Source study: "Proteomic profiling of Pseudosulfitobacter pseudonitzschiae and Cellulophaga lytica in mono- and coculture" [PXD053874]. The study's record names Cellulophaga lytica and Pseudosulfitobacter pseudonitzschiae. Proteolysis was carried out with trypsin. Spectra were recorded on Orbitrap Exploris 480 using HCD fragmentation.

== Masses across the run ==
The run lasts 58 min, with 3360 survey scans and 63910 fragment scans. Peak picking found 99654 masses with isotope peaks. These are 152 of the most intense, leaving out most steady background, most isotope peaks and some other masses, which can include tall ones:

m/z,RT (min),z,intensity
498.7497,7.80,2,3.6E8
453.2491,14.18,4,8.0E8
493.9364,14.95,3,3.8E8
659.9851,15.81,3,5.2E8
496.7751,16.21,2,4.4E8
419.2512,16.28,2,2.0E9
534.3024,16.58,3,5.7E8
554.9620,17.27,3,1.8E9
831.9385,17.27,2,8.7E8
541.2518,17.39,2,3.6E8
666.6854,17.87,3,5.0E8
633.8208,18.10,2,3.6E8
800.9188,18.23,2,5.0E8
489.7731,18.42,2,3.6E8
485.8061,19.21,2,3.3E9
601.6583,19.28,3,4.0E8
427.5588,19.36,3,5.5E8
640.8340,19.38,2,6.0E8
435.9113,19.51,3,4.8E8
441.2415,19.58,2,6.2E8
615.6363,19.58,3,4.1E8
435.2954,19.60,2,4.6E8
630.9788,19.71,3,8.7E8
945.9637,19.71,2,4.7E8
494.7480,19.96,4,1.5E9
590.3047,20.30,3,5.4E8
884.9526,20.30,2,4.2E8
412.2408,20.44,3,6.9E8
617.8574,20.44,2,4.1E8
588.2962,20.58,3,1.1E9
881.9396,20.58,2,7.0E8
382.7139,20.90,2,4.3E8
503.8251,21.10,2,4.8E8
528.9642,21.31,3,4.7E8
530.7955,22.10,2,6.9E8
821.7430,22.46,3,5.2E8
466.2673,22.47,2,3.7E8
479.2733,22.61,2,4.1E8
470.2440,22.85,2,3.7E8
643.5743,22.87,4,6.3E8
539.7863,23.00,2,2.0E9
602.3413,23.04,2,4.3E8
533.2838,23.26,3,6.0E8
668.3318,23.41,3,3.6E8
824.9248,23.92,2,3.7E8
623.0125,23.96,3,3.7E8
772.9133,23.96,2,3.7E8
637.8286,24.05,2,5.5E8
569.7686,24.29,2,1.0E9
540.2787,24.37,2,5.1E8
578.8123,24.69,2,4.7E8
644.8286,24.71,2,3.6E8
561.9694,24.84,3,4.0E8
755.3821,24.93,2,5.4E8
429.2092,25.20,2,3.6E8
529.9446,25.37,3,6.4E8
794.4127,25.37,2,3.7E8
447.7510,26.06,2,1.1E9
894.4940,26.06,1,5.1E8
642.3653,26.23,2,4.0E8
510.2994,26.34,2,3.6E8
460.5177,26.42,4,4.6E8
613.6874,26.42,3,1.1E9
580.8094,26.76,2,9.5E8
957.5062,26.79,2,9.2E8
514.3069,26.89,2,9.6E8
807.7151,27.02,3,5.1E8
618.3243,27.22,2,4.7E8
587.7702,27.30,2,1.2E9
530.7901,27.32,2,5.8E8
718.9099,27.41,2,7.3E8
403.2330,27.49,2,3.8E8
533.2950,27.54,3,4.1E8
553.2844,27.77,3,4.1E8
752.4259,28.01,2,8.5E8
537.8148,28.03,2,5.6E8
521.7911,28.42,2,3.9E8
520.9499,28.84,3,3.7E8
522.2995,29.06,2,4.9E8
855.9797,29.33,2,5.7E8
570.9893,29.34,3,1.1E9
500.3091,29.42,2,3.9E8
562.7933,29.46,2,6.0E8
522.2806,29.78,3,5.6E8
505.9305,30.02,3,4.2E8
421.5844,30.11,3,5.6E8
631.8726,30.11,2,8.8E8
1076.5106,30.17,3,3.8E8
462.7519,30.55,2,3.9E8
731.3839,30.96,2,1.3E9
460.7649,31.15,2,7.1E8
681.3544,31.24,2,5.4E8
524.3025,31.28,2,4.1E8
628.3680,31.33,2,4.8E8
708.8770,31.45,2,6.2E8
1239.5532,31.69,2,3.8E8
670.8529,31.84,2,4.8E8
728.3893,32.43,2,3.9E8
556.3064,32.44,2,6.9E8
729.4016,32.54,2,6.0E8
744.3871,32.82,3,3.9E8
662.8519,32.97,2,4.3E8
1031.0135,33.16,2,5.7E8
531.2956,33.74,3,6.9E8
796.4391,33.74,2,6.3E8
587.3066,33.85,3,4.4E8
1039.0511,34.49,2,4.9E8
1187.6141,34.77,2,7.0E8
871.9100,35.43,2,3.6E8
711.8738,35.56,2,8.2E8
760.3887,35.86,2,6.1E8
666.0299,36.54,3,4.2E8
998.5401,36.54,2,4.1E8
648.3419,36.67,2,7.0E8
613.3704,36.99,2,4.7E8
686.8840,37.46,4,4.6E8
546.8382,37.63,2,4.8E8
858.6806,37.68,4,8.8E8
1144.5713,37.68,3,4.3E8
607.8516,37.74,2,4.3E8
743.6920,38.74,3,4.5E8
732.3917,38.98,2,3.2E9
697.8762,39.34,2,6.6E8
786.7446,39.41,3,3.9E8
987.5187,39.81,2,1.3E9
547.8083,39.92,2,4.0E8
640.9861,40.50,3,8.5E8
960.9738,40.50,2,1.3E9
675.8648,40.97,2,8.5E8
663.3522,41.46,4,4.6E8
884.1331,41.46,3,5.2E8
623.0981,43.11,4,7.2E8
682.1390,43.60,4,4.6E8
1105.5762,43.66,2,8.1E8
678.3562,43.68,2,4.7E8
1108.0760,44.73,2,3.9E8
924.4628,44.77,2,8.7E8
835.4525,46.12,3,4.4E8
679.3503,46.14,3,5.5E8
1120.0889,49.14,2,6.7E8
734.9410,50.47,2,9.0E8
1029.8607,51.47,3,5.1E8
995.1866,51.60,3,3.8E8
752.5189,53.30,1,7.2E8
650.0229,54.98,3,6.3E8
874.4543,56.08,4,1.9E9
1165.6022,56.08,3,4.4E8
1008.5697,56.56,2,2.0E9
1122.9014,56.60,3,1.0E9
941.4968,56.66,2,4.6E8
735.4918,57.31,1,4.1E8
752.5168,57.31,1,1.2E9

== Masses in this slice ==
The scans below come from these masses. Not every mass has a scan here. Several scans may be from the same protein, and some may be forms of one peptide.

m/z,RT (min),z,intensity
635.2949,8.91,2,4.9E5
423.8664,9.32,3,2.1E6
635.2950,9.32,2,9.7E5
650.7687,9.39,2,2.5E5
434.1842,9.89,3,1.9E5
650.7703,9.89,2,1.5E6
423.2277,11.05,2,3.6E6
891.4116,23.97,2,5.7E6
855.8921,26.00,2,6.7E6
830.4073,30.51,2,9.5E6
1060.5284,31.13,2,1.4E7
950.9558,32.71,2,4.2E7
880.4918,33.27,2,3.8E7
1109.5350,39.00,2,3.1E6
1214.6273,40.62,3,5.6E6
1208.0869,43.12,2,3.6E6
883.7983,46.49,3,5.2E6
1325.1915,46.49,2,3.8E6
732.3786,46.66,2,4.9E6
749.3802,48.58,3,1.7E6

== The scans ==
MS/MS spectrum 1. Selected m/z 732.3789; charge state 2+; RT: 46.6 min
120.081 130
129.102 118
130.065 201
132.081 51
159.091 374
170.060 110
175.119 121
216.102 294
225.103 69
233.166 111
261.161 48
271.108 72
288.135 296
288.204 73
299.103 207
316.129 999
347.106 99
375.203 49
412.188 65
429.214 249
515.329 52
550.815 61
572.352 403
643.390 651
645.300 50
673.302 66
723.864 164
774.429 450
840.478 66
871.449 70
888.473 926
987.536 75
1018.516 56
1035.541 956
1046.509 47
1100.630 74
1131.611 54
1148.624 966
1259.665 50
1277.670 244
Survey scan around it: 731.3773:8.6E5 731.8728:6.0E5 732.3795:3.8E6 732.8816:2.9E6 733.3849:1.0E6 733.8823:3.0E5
Assignment: WELFNMAGNIIR 99%
Protein: Conserved repeat domain protein (Celly_3091, F0RDG6)
Fragment ions: b_2 at 316.129, y_10 at 1148.624, y_9 at 1035.541, y_8 at 888.473, y_6 at 643.390, y_7 at 774.429, y_5 at 572.352, immonium W at 159.091, a_2 at 288.135, b_3 at 429.214, y_11 at 1277.670, p-NH3++ at 723.864, immonium F at 120.081, y_1 at 175.119, internal LF-CO at 233.166, y_2 at 288.204, y_8-NH3 at 871.449, b_5-NH3 at 673.302, y_9-NH3 at 1018.516, y_4 at 515.329, y_11-H2O at 1259.665, internal LFN at 375.203, internal LF at 261.161

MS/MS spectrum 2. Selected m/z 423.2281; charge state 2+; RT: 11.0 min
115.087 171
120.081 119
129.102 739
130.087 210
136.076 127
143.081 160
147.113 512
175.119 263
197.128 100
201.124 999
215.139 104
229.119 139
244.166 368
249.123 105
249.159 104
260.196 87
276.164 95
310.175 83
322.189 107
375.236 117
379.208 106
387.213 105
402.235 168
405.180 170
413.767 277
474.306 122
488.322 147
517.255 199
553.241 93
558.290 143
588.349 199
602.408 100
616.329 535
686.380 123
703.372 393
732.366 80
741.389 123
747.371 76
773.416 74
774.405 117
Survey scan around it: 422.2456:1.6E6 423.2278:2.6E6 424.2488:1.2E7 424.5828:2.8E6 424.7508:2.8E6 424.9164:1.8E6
Assignment: AADNSIVR 95%
Protein: Conserved repeat domain protein (Celly_3091, F0RDG6)
Fragment ions: y_6 at 703.372, y_1 at 175.119, y_5 at 588.349, a_2 at 115.087, b_2 at 143.081, y_4 at 474.306, y_7 at 774.405

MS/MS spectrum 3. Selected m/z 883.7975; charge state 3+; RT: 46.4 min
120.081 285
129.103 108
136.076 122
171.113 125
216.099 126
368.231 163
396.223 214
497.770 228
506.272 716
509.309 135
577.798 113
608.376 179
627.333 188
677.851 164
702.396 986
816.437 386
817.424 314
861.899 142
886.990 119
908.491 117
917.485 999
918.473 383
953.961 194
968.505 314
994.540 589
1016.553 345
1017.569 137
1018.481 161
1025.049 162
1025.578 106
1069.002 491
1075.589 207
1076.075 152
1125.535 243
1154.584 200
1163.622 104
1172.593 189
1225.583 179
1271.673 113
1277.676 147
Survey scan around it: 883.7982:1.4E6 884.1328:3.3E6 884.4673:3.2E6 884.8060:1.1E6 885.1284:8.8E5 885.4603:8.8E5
Assignment: GPAGILVNGEYTVTNFVTNPVPSFR 99%
Protein: Conserved repeat domain protein (Celly_3091, F0RDG6)
Fragment ions: y_8 at 917.485, y_6 at 702.396, y_4 at 506.272, y_7 at 816.437, y_9 at 1016.553, immonium F at 120.081, b_5 at 396.223, b_12-H2O at 1154.584, b_12 at 1172.593, b_7 at 608.376, a_5 at 368.231, y_11 at 1277.676, b_6 at 509.309, internal TN at 216.099, internal GI at 171.113, immonium Y at 136.076, b_10 at 908.491, b_13 at 1271.673, y_10 at 1163.622

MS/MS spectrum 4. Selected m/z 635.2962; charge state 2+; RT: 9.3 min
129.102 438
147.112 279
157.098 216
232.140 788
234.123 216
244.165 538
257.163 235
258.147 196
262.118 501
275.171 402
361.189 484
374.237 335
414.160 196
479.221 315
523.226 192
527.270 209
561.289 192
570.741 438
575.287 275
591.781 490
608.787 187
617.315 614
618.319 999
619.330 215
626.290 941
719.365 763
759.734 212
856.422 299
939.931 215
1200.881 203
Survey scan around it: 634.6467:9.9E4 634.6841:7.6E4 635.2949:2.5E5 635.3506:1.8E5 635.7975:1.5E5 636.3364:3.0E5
Assignment: SPNDHTGLTDGR 99%
Protein: Conserved repeat domain protein (Celly_3091, F0RDG6)
Fragment ions: y_6 at 618.319, p-H2O++ at 626.290, y_2 at 232.140, y_7 at 719.365, y_11++ at 591.781, y_8 at 856.422, a_2 at 157.098, b_4 at 414.160, y_5 at 561.289

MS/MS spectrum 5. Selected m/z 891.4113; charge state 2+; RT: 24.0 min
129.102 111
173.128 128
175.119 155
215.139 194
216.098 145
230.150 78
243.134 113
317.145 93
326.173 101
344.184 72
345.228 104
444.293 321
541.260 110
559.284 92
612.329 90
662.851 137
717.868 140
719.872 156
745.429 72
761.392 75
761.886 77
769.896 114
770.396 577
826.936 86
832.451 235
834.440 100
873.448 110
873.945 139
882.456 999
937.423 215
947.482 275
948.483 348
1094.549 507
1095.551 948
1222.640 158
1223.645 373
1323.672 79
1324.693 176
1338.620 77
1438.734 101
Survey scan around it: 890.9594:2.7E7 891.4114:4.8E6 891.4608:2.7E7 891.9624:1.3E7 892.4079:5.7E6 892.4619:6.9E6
Assignment: TVDGSGNTIC[+71.0371]QTDFPR 60%
Protein: Conserved repeat domain protein (Celly_3091, F0RDG6), if the peptide is right
Fragment ions: y_7 at 937.423, y_1 at 175.119, a_2 at 173.128
Further peaks fit a co-eluting peptide: EITNTKFDSSVDVAVR/2 at m/z 890.96, with b_2 at 243.134, b_3 at 344.184, y_4 at 444.293, y_8 at 832.451, b_7 at 834.440, y_9 at 947.482, y_10 at 1094.549, y_11 at 1222.640

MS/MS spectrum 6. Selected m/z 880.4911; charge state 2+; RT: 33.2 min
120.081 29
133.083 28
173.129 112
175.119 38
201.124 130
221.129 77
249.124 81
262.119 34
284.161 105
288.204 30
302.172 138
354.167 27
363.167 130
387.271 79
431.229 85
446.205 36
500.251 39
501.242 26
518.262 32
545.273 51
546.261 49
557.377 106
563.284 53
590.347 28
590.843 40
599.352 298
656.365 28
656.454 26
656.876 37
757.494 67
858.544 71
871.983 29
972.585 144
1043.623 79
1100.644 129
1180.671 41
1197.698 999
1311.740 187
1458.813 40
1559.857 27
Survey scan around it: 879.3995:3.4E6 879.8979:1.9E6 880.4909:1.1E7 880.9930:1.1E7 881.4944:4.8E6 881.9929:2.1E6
Assignment: TVTFNPGANTTVGIVIR 99%
Protein: Conserved repeat domain protein (Celly_3091, F0RDG6)
Fragment ions: y_12 at 1197.698, y_12++ at 599.352, y_13 at 1311.740, y_9 at 972.585, b_3 at 302.172, b_2 at 201.124, internal TFN at 363.167, y_11 at 1100.644, a_2 at 173.129, y_5 at 557.377, b_3-H2O at 284.161, b_4-H2O at 431.229, internal TF at 249.124, y_3 at 387.271, y_10 at 1043.623, internal TF-CO at 221.129, y_8 at 858.544, y_7 at 757.494, b_5 at 563.284, b_5-H2O at 545.273, b_5-NH3 at 546.261, y_12-NH3 at 1180.671, y_12-NH3++ at 590.843, y_14 at 1458.813, y_1 at 175.119, internal FN at 262.119, y_2 at 288.204, p-NH3++ at 871.983, immonium F at 120.081, y_12-H2O++ at 590.347, y_15 at 1559.857

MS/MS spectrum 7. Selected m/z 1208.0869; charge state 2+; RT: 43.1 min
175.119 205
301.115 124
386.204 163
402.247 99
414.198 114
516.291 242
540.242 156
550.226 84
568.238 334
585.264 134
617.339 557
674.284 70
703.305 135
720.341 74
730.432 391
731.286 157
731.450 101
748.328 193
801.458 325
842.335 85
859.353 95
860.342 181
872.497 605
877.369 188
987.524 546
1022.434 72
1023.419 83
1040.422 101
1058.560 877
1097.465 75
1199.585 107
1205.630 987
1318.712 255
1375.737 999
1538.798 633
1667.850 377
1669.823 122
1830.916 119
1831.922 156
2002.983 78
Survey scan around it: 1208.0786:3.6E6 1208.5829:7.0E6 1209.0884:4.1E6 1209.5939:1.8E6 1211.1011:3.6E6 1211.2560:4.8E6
Assignment: ADGGLGNYEYGLFADAALTNQVR 99%
Protein: Conserved repeat domain protein (Celly_3091, F0RDG6)
Fragment ions: y_13 at 1375.737, y_11 at 1205.630, y_10 at 1058.560, y_14 at 1538.798, y_8 at 872.497, y_5 at 617.339, y_9 at 987.524, y_15 at 1667.850, b_7-NH3 at 568.238, y_7 at 801.458, y_12 at 1318.712, y_4 at 516.291, y_1 at 175.119, b_8 at 748.328, b_9 at 877.369, b_9-NH3 at 860.342, a_5 at 386.204, y_16 13C at 1831.922, b_7 at 585.264, b_4 at 301.115, y_16 at 1830.916, b_5 at 414.198, y_3 at 402.247, b_9-H2O at 859.353, b_11 at 1097.465

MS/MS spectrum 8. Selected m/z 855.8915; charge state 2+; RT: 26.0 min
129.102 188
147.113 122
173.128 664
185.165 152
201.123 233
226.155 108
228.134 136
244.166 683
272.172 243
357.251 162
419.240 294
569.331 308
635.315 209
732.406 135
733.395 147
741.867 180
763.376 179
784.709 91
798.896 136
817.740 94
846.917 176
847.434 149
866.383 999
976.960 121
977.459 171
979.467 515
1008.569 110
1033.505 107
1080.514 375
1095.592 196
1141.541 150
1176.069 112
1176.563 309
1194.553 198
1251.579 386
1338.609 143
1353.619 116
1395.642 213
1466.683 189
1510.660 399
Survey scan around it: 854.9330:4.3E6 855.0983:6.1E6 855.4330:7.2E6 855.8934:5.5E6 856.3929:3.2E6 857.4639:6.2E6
Assignment: TVDGSGNTICQTDFPR 90%
Protein: Conserved repeat domain protein (Celly_3091, F0RDG6)
Fragment ions: y_7 at 866.383, a_2 at 173.128, y_8 at 979.467, y_14 at 1510.660, y_11 at 1251.579, y_9 at 1080.514, y_3 at 419.240, y_2 at 272.172, b_2 at 201.123, y_13 at 1395.642, y_5 at 635.315, y_10 at 1194.553, y_6 at 763.376, y_12 at 1338.609

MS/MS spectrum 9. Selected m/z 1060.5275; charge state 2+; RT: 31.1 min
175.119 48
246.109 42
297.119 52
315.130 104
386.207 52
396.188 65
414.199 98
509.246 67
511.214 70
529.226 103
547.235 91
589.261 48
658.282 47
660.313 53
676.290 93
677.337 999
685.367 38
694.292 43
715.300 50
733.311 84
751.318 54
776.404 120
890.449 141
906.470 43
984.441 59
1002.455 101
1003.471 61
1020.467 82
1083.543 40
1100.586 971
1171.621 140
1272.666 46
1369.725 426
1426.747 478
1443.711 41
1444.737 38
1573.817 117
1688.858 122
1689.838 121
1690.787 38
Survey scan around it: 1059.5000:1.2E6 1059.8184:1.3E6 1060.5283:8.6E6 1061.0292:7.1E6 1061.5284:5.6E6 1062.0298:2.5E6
Assignment: SGTSVDFGPTAPINVPAGNYR 99%
Protein: Conserved repeat domain protein (Celly_3091, F0RDG6)
Fragment ions: y_6 at 677.337, y_10 at 1100.586, y_14 at 1426.747, y_13 at 1369.725, y_8 at 890.449, y_11 at 1171.621, y_7 at 776.404, y_15 at 1573.817, b_4-H2O at 315.130, b_6-H2O at 529.226, b_11-H2O at 1002.455, b_5-H2O at 414.199, b_7-H2O at 676.290, b_6 at 547.235, b_8-H2O at 733.311, b_11 at 1020.467, y_4 at 509.246, b_8 at 751.318, y_6-NH3 at 660.313, y_1 at 175.119, y_12 at 1272.666, b_3 at 246.109, b_15 at 1443.711, y_13++ at 685.367

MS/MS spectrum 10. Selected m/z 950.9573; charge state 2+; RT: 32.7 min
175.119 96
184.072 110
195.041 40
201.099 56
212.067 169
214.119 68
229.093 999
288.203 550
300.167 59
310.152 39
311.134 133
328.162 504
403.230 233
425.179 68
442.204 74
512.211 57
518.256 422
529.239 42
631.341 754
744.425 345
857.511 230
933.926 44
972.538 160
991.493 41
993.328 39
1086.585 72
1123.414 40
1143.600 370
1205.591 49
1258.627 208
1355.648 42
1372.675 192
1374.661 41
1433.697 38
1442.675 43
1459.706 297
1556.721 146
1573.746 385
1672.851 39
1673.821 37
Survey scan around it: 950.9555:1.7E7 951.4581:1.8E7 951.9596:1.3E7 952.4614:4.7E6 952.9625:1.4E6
Assignment: NNVNSNDGNDLIIDDLR 99%
Protein: Conserved repeat domain protein (Celly_3091, F0RDG6)
Fragment ions: b_2 at 229.093, y_5 at 631.341, y_2 at 288.203, b_3 at 328.162, y_4 at 518.256, y_14 at 1573.746, y_10 at 1143.600, y_6 at 744.425, y_13 at 1459.706, y_3 at 403.230, y_7 at 857.511, y_11 at 1258.627, y_12 at 1372.675, b_2-NH3 at 212.067, y_8 at 972.538, y_14-NH3 at 1556.721, b_3-NH3 at 311.134, y_1 at 175.119, b_4 at 442.204, y_9 at 1086.585, b_4-NH3 at 425.179, internal NV at 214.119, a_3 at 300.167, b_5-NH3 at 512.211, a_2 at 201.099, y_13-NH3 at 1442.675, y_12-NH3 at 1355.648, b_5 at 529.239, b_3-H2O at 310.152

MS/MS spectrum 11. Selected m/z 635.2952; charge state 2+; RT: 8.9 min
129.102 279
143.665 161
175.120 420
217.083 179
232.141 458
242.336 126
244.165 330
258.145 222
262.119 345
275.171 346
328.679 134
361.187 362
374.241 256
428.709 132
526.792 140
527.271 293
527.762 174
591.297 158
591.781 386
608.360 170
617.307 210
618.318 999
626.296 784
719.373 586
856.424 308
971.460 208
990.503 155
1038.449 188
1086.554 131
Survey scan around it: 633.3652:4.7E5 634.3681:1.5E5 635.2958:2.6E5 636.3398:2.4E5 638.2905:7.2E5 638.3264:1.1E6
Same precursor as scan 4 and at about the same time. Recurring here: that scan's y_2, y_6, y_7, y_8 and y_11++.
Assignment: SPNDHTGLTDGR 99%
Protein: Conserved repeat domain protein (Celly_3091, F0RDG6)
Fragment ions: y_6 at 618.318, p-H2O++ at 626.296, y_7 at 719.373, y_2 at 232.141, y_1 at 175.120, y_11++ at 591.781, y_8 at 856.424, y_9 at 971.460, b_10 at 1038.449, internal TD at 217.083

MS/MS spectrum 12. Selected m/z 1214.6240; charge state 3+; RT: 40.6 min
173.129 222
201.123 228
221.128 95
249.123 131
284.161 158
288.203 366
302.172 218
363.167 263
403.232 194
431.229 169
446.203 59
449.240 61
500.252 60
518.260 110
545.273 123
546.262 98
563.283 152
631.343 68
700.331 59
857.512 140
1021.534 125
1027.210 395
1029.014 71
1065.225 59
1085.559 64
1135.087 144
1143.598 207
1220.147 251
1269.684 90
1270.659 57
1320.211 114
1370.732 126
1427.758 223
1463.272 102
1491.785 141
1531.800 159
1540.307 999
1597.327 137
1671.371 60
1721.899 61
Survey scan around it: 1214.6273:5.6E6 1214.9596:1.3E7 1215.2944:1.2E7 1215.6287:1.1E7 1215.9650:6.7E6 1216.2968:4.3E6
Relative to scan 10, this peptide measures about 1740.95 Da heavier. The peaks in common include that scan's y_2, y_3, y_4, y_5, y_7 and y_10.
Assignment: TVTFNPGANTTVGIVIRNNVNSNDGNDLIIDDLR 99%
Protein: Conserved repeat domain protein (Celly_3091, F0RDG6)
Fragment ions: y_29++ at 1540.307, y_2 at 288.203, internal TFN at 363.167, y_22++ at 1220.147, b_2 at 201.123, y_26++ at 1427.758, a_2 at 173.129, b_3 at 302.172, y_10 at 1143.598, y_3 at 403.232, b_4-H2O at 431.229, y_29-NH3++ at 1531.800, b_3-H2O at 284.161, b_5 at 563.283, y_20++ at 1135.087, y_28++ at 1491.785, y_7 at 857.512, y_30++ at 1597.327, internal TF at 249.123, y_25++ at 1370.732, b_5-H2O at 545.273, y_24++ at 1320.211, y_4 at 518.260, y_27++ at 1463.272, b_5-NH3 at 546.262, internal TF-CO at 221.128, y_23++ at 1269.684, y_18++ at 1029.014, y_5 at 631.343, y_19++ at 1085.559, b_4 at 449.240, y_4-H2O at 500.252, b_7-NH3 at 700.331

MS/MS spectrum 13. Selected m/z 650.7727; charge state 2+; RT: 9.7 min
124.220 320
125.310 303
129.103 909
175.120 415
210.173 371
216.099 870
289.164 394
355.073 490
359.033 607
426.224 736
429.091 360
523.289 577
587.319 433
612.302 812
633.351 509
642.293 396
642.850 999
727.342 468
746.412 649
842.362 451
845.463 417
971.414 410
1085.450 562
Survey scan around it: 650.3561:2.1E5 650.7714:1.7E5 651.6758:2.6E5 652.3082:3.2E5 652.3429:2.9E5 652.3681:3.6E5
Assignment: NTNEDDWHNR 99%
Protein: Conserved repeat domain protein (Celly_3091, F0RDG6)
Fragment ions: b_2 at 216.099, y_4 at 612.302, y_3 at 426.224, y_8 at 1085.450, y_6 at 842.362, y_1 at 175.120, y_2 at 289.164

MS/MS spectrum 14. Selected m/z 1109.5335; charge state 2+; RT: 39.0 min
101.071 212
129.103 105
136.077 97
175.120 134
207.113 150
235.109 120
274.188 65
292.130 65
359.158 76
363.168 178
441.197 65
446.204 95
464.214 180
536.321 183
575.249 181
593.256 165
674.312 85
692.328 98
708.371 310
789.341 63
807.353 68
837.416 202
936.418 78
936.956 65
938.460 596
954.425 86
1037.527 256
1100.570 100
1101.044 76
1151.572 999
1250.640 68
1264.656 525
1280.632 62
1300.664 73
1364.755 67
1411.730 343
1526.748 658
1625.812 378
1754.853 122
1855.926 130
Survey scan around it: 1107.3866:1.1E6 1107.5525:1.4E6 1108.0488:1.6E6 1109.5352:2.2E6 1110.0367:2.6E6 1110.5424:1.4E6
Assignment: AYQTEVDFINVTEGDYVVR 90%
Protein: Conserved repeat domain protein (Celly_3091, F0RDG6)
Fragment ions: y_10 at 1151.572, y_13 at 1526.748, y_8 at 938.460, y_11 at 1264.656, y_14 at 1625.812, y_12 at 1411.730, y_6 at 708.371, y_9 at 1037.527, immonium Q at 101.071, y_7 at 837.416, y_4 at 536.321, b_5-H2O at 575.249, b_4 at 464.214, b_3 at 363.168, b_5 at 593.256, a_2 at 207.113, y_1 at 175.120, y_16 at 1855.926, y_15 at 1754.853, b_2 at 235.109, b_6 at 692.328, immonium Y at 136.077, b_4-H2O at 446.204, b_8 at 954.425, b_6-H2O at 674.312, b_8-H2O at 936.418, internal QTE at 359.158, b_7 at 807.353, internal YQ at 292.130, y_2 at 274.188, b_7-H2O at 789.341, b_11 at 1280.632

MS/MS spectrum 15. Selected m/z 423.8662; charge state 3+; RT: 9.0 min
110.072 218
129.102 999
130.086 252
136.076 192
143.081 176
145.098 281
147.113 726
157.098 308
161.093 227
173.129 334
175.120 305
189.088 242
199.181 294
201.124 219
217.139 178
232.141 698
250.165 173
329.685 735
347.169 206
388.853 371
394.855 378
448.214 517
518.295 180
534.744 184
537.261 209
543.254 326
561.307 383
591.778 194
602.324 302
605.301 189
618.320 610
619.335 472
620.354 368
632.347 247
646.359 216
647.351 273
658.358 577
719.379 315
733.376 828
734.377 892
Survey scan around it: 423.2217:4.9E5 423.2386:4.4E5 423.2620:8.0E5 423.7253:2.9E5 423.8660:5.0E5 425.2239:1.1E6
The same neutral mass as scan 11, in a different charge state and at about the same time. The peaks in common include scan 11's y_1, y_2, y_6, y_7 and y_11++.
Assignment: SPNDHTGLTDGR 99%
Protein: Conserved repeat domain protein (Celly_3091, F0RDG6)
Fragment ions: y_2 at 232.141, y_6 at 618.320, y_4 at 448.214, y_5 at 561.307, y_11+++ at 394.855, y_10++ at 543.254, y_7 at 719.379, a_2 at 157.098, y_1 at 175.120, immonium H at 110.072, y_3 at 347.169, y_11++ at 591.778, y_10-NH3++ at 534.744

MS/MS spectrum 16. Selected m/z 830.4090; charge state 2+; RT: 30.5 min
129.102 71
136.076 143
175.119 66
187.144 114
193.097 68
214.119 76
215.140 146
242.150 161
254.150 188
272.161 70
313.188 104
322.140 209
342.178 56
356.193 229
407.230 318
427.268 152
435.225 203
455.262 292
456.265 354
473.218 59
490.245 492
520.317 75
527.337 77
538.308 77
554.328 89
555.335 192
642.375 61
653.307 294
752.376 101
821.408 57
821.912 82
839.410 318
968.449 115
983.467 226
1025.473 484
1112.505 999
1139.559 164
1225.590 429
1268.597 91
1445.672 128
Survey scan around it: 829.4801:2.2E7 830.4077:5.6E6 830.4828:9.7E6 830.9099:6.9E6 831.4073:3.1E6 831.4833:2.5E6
Assignment: LTGYLSGESVYPSMR 99%
Protein: Conserved repeat domain protein (Celly_3091, F0RDG6)
Fragment ions: y_10 at 1112.505, y_4 at 490.245, y_9 at 1025.473, y_11 at 1225.590, a_4 at 407.230, y_7 at 839.410, y_5 at 653.307, internal TGY at 322.140, b_4 at 435.225, b_3-H2O at 254.150, b_2 at 215.140, immonium Y at 136.076, y_13 at 1445.672, y_8 at 968.449, a_2 at 187.144, y_6 at 752.376, b_3 at 272.161, y_1 at 175.119, y_4-NH3 at 473.218, b_8 at 821.408

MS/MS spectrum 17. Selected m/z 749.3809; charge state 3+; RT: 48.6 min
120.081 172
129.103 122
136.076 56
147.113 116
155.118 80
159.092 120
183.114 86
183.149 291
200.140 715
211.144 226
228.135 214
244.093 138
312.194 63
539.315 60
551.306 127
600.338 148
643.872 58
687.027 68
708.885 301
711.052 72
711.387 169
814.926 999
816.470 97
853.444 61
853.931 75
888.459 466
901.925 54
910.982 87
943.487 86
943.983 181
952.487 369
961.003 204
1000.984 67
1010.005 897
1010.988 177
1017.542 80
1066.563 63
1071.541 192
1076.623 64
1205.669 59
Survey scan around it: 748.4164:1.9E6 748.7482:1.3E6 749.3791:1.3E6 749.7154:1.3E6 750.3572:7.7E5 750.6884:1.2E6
Assignment: NIDQFPDIYITIFDRYGR 90%
Protein: Conserved repeat domain protein (Celly_3091, F0RDG6)
Fragment ions: y_13++ at 814.926, y_16++ at 1010.005, a_2 at 200.140, y_14++ at 888.459, y_15++ at 952.487, y_11++ at 708.885, b_2 at 228.135, y_15-NH3++ at 943.983, immonium F at 120.081, internal DQ at 244.093, y_4 at 551.306, y_15-H2O++ at 943.487, immonium Y at 136.076

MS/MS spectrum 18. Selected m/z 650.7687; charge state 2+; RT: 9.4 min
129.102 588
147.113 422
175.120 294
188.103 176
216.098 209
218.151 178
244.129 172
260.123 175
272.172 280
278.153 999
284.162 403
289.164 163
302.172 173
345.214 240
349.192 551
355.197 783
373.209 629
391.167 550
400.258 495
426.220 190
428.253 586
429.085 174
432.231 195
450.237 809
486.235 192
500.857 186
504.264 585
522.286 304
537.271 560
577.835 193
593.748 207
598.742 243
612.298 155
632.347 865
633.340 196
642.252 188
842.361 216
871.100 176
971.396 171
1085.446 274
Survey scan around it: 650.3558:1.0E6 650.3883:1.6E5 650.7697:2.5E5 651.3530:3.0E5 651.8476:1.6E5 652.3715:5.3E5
The same precursor as scan 13 and at about the same time. Recurring here: scan 13's b_2, y_1, y_2, y_3, y_4, y_6 and y_8.
Assignment: NTNEDDWHNR 99%
Protein: Conserved repeat domain protein (Celly_3091, F0RDG6)
Fragment ions: y_1 at 175.120, y_8 at 1085.446, y_6 at 842.361, b_2 at 216.098, y_9++ at 593.748, y_3 at 426.220, p-NH3++ at 642.252, a_2 at 188.103, y_7 at 971.396, y_2 at 289.164, y_4 at 612.298

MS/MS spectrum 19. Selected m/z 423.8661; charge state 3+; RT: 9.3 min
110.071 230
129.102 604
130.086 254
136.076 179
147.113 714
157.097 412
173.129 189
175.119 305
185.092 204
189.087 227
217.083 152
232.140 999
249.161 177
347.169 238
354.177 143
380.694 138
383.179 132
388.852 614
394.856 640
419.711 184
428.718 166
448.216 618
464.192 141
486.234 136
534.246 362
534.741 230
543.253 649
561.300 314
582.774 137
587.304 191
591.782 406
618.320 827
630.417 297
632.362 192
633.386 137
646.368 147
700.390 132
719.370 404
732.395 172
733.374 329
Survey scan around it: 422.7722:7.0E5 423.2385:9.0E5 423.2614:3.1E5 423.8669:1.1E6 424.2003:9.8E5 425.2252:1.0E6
Same precursor as scan 15 and at about the same time. Recurring here: scan 15's y_3, y_4, y_5, y_6, y_7, y_10++, y_11++ and y_11+++.
Assignment: SPNDHTGLTDGR 99%
Protein: Conserved repeat domain protein (Celly_3091, F0RDG6)
Fragment ions: y_2 at 232.140, y_6 at 618.320, y_10++ at 543.253, y_11+++ at 394.856, y_4 at 448.216, a_2 at 157.097, y_11++ at 591.782, y_7 at 719.370, y_10-H2O++ at 534.246, y_5 at 561.300, y_1 at 175.119, y_3 at 347.169, immonium H at 110.071, y_10-NH3++ at 534.741, internal TD-CO at 189.087, b_2 at 185.092, y_8-H2O++ at 419.711, y_8++ at 428.718, internal TD at 217.083, internal PNDH at 464.192, y_11-H2O++ at 582.774, y_9++ at 486.234

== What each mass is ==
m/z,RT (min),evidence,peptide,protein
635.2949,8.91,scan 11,SPNDHTGLTDGR,Conserved repeat domain protein (F0RDG6)
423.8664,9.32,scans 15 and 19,SPNDHTGLTDGR,Conserved repeat domain protein (F0RDG6)
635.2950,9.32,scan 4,SPNDHTGLTDGR,Conserved repeat domain protein (F0RDG6)
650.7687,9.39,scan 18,NTNEDDWHNR,Conserved repeat domain protein (F0RDG6)
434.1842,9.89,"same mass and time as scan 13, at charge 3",NTNEDDWHNR,Conserved repeat domain protein (F0RDG6)
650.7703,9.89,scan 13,NTNEDDWHNR,Conserved repeat domain protein (F0RDG6)
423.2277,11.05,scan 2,AADNSIVR,Conserved repeat domain protein (F0RDG6)
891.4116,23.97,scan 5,TVDGSGNTIC[+71.0371]QTDFPR (uncertain),"Conserved repeat domain protein (F0RDG6), if the peptide is right"
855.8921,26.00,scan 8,TVDGSGNTICQTDFPR,Conserved repeat domain protein (F0RDG6)
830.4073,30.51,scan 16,LTGYLSGESVYPSMR,Conserved repeat domain protein (F0RDG6)
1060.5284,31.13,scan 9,SGTSVDFGPTAPINVPAGNYR,Conserved repeat domain protein (F0RDG6)
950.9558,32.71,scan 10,NNVNSNDGNDLIIDDLR,Conserved repeat domain protein (F0RDG6)
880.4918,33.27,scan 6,TVTFNPGANTTVGIVIR,Conserved repeat domain protein (F0RDG6)
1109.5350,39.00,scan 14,AYQTEVDFINVTEGDYVVR,Conserved repeat domain protein (F0RDG6)
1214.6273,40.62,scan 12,TVTFNPGANTTVGIVIRNNVNSNDGNDLIIDDLR,Conserved repeat domain protein (F0RDG6)
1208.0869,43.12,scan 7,ADGGLGNYEYGLFADAALTNQVR,Conserved repeat domain protein (F0RDG6)
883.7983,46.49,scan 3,GPAGILVNGEYTVTNFVTNPVPSFR,Conserved repeat domain protein (F0RDG6)
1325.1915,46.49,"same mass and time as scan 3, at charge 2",GPAGILVNGEYTVTNFVTNPVPSFR,Conserved repeat domain protein (F0RDG6)
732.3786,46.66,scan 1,WELFNMAGNIIR,Conserved repeat domain protein (F0RDG6)
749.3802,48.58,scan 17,NIDQFPDIYITIFDRYGR,Conserved repeat domain protein (F0RDG6)

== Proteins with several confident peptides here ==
- Scans 1, 2, 3, 4, 6, 7, 8, 9, 10, 11, 12, 13, 14, 15, 16, 17, 18 and 19: 14 peptides of Conserved repeat domain protein (Celly_3091, F0RDG6). These scans cover residues 1992-2028, 2108-2151, 2300-2326, 2665-2695, 2846-2857, 3487-3507, 3823-3845 and 4217-4234 of its 4283 residues. Scan 5 may belong here too.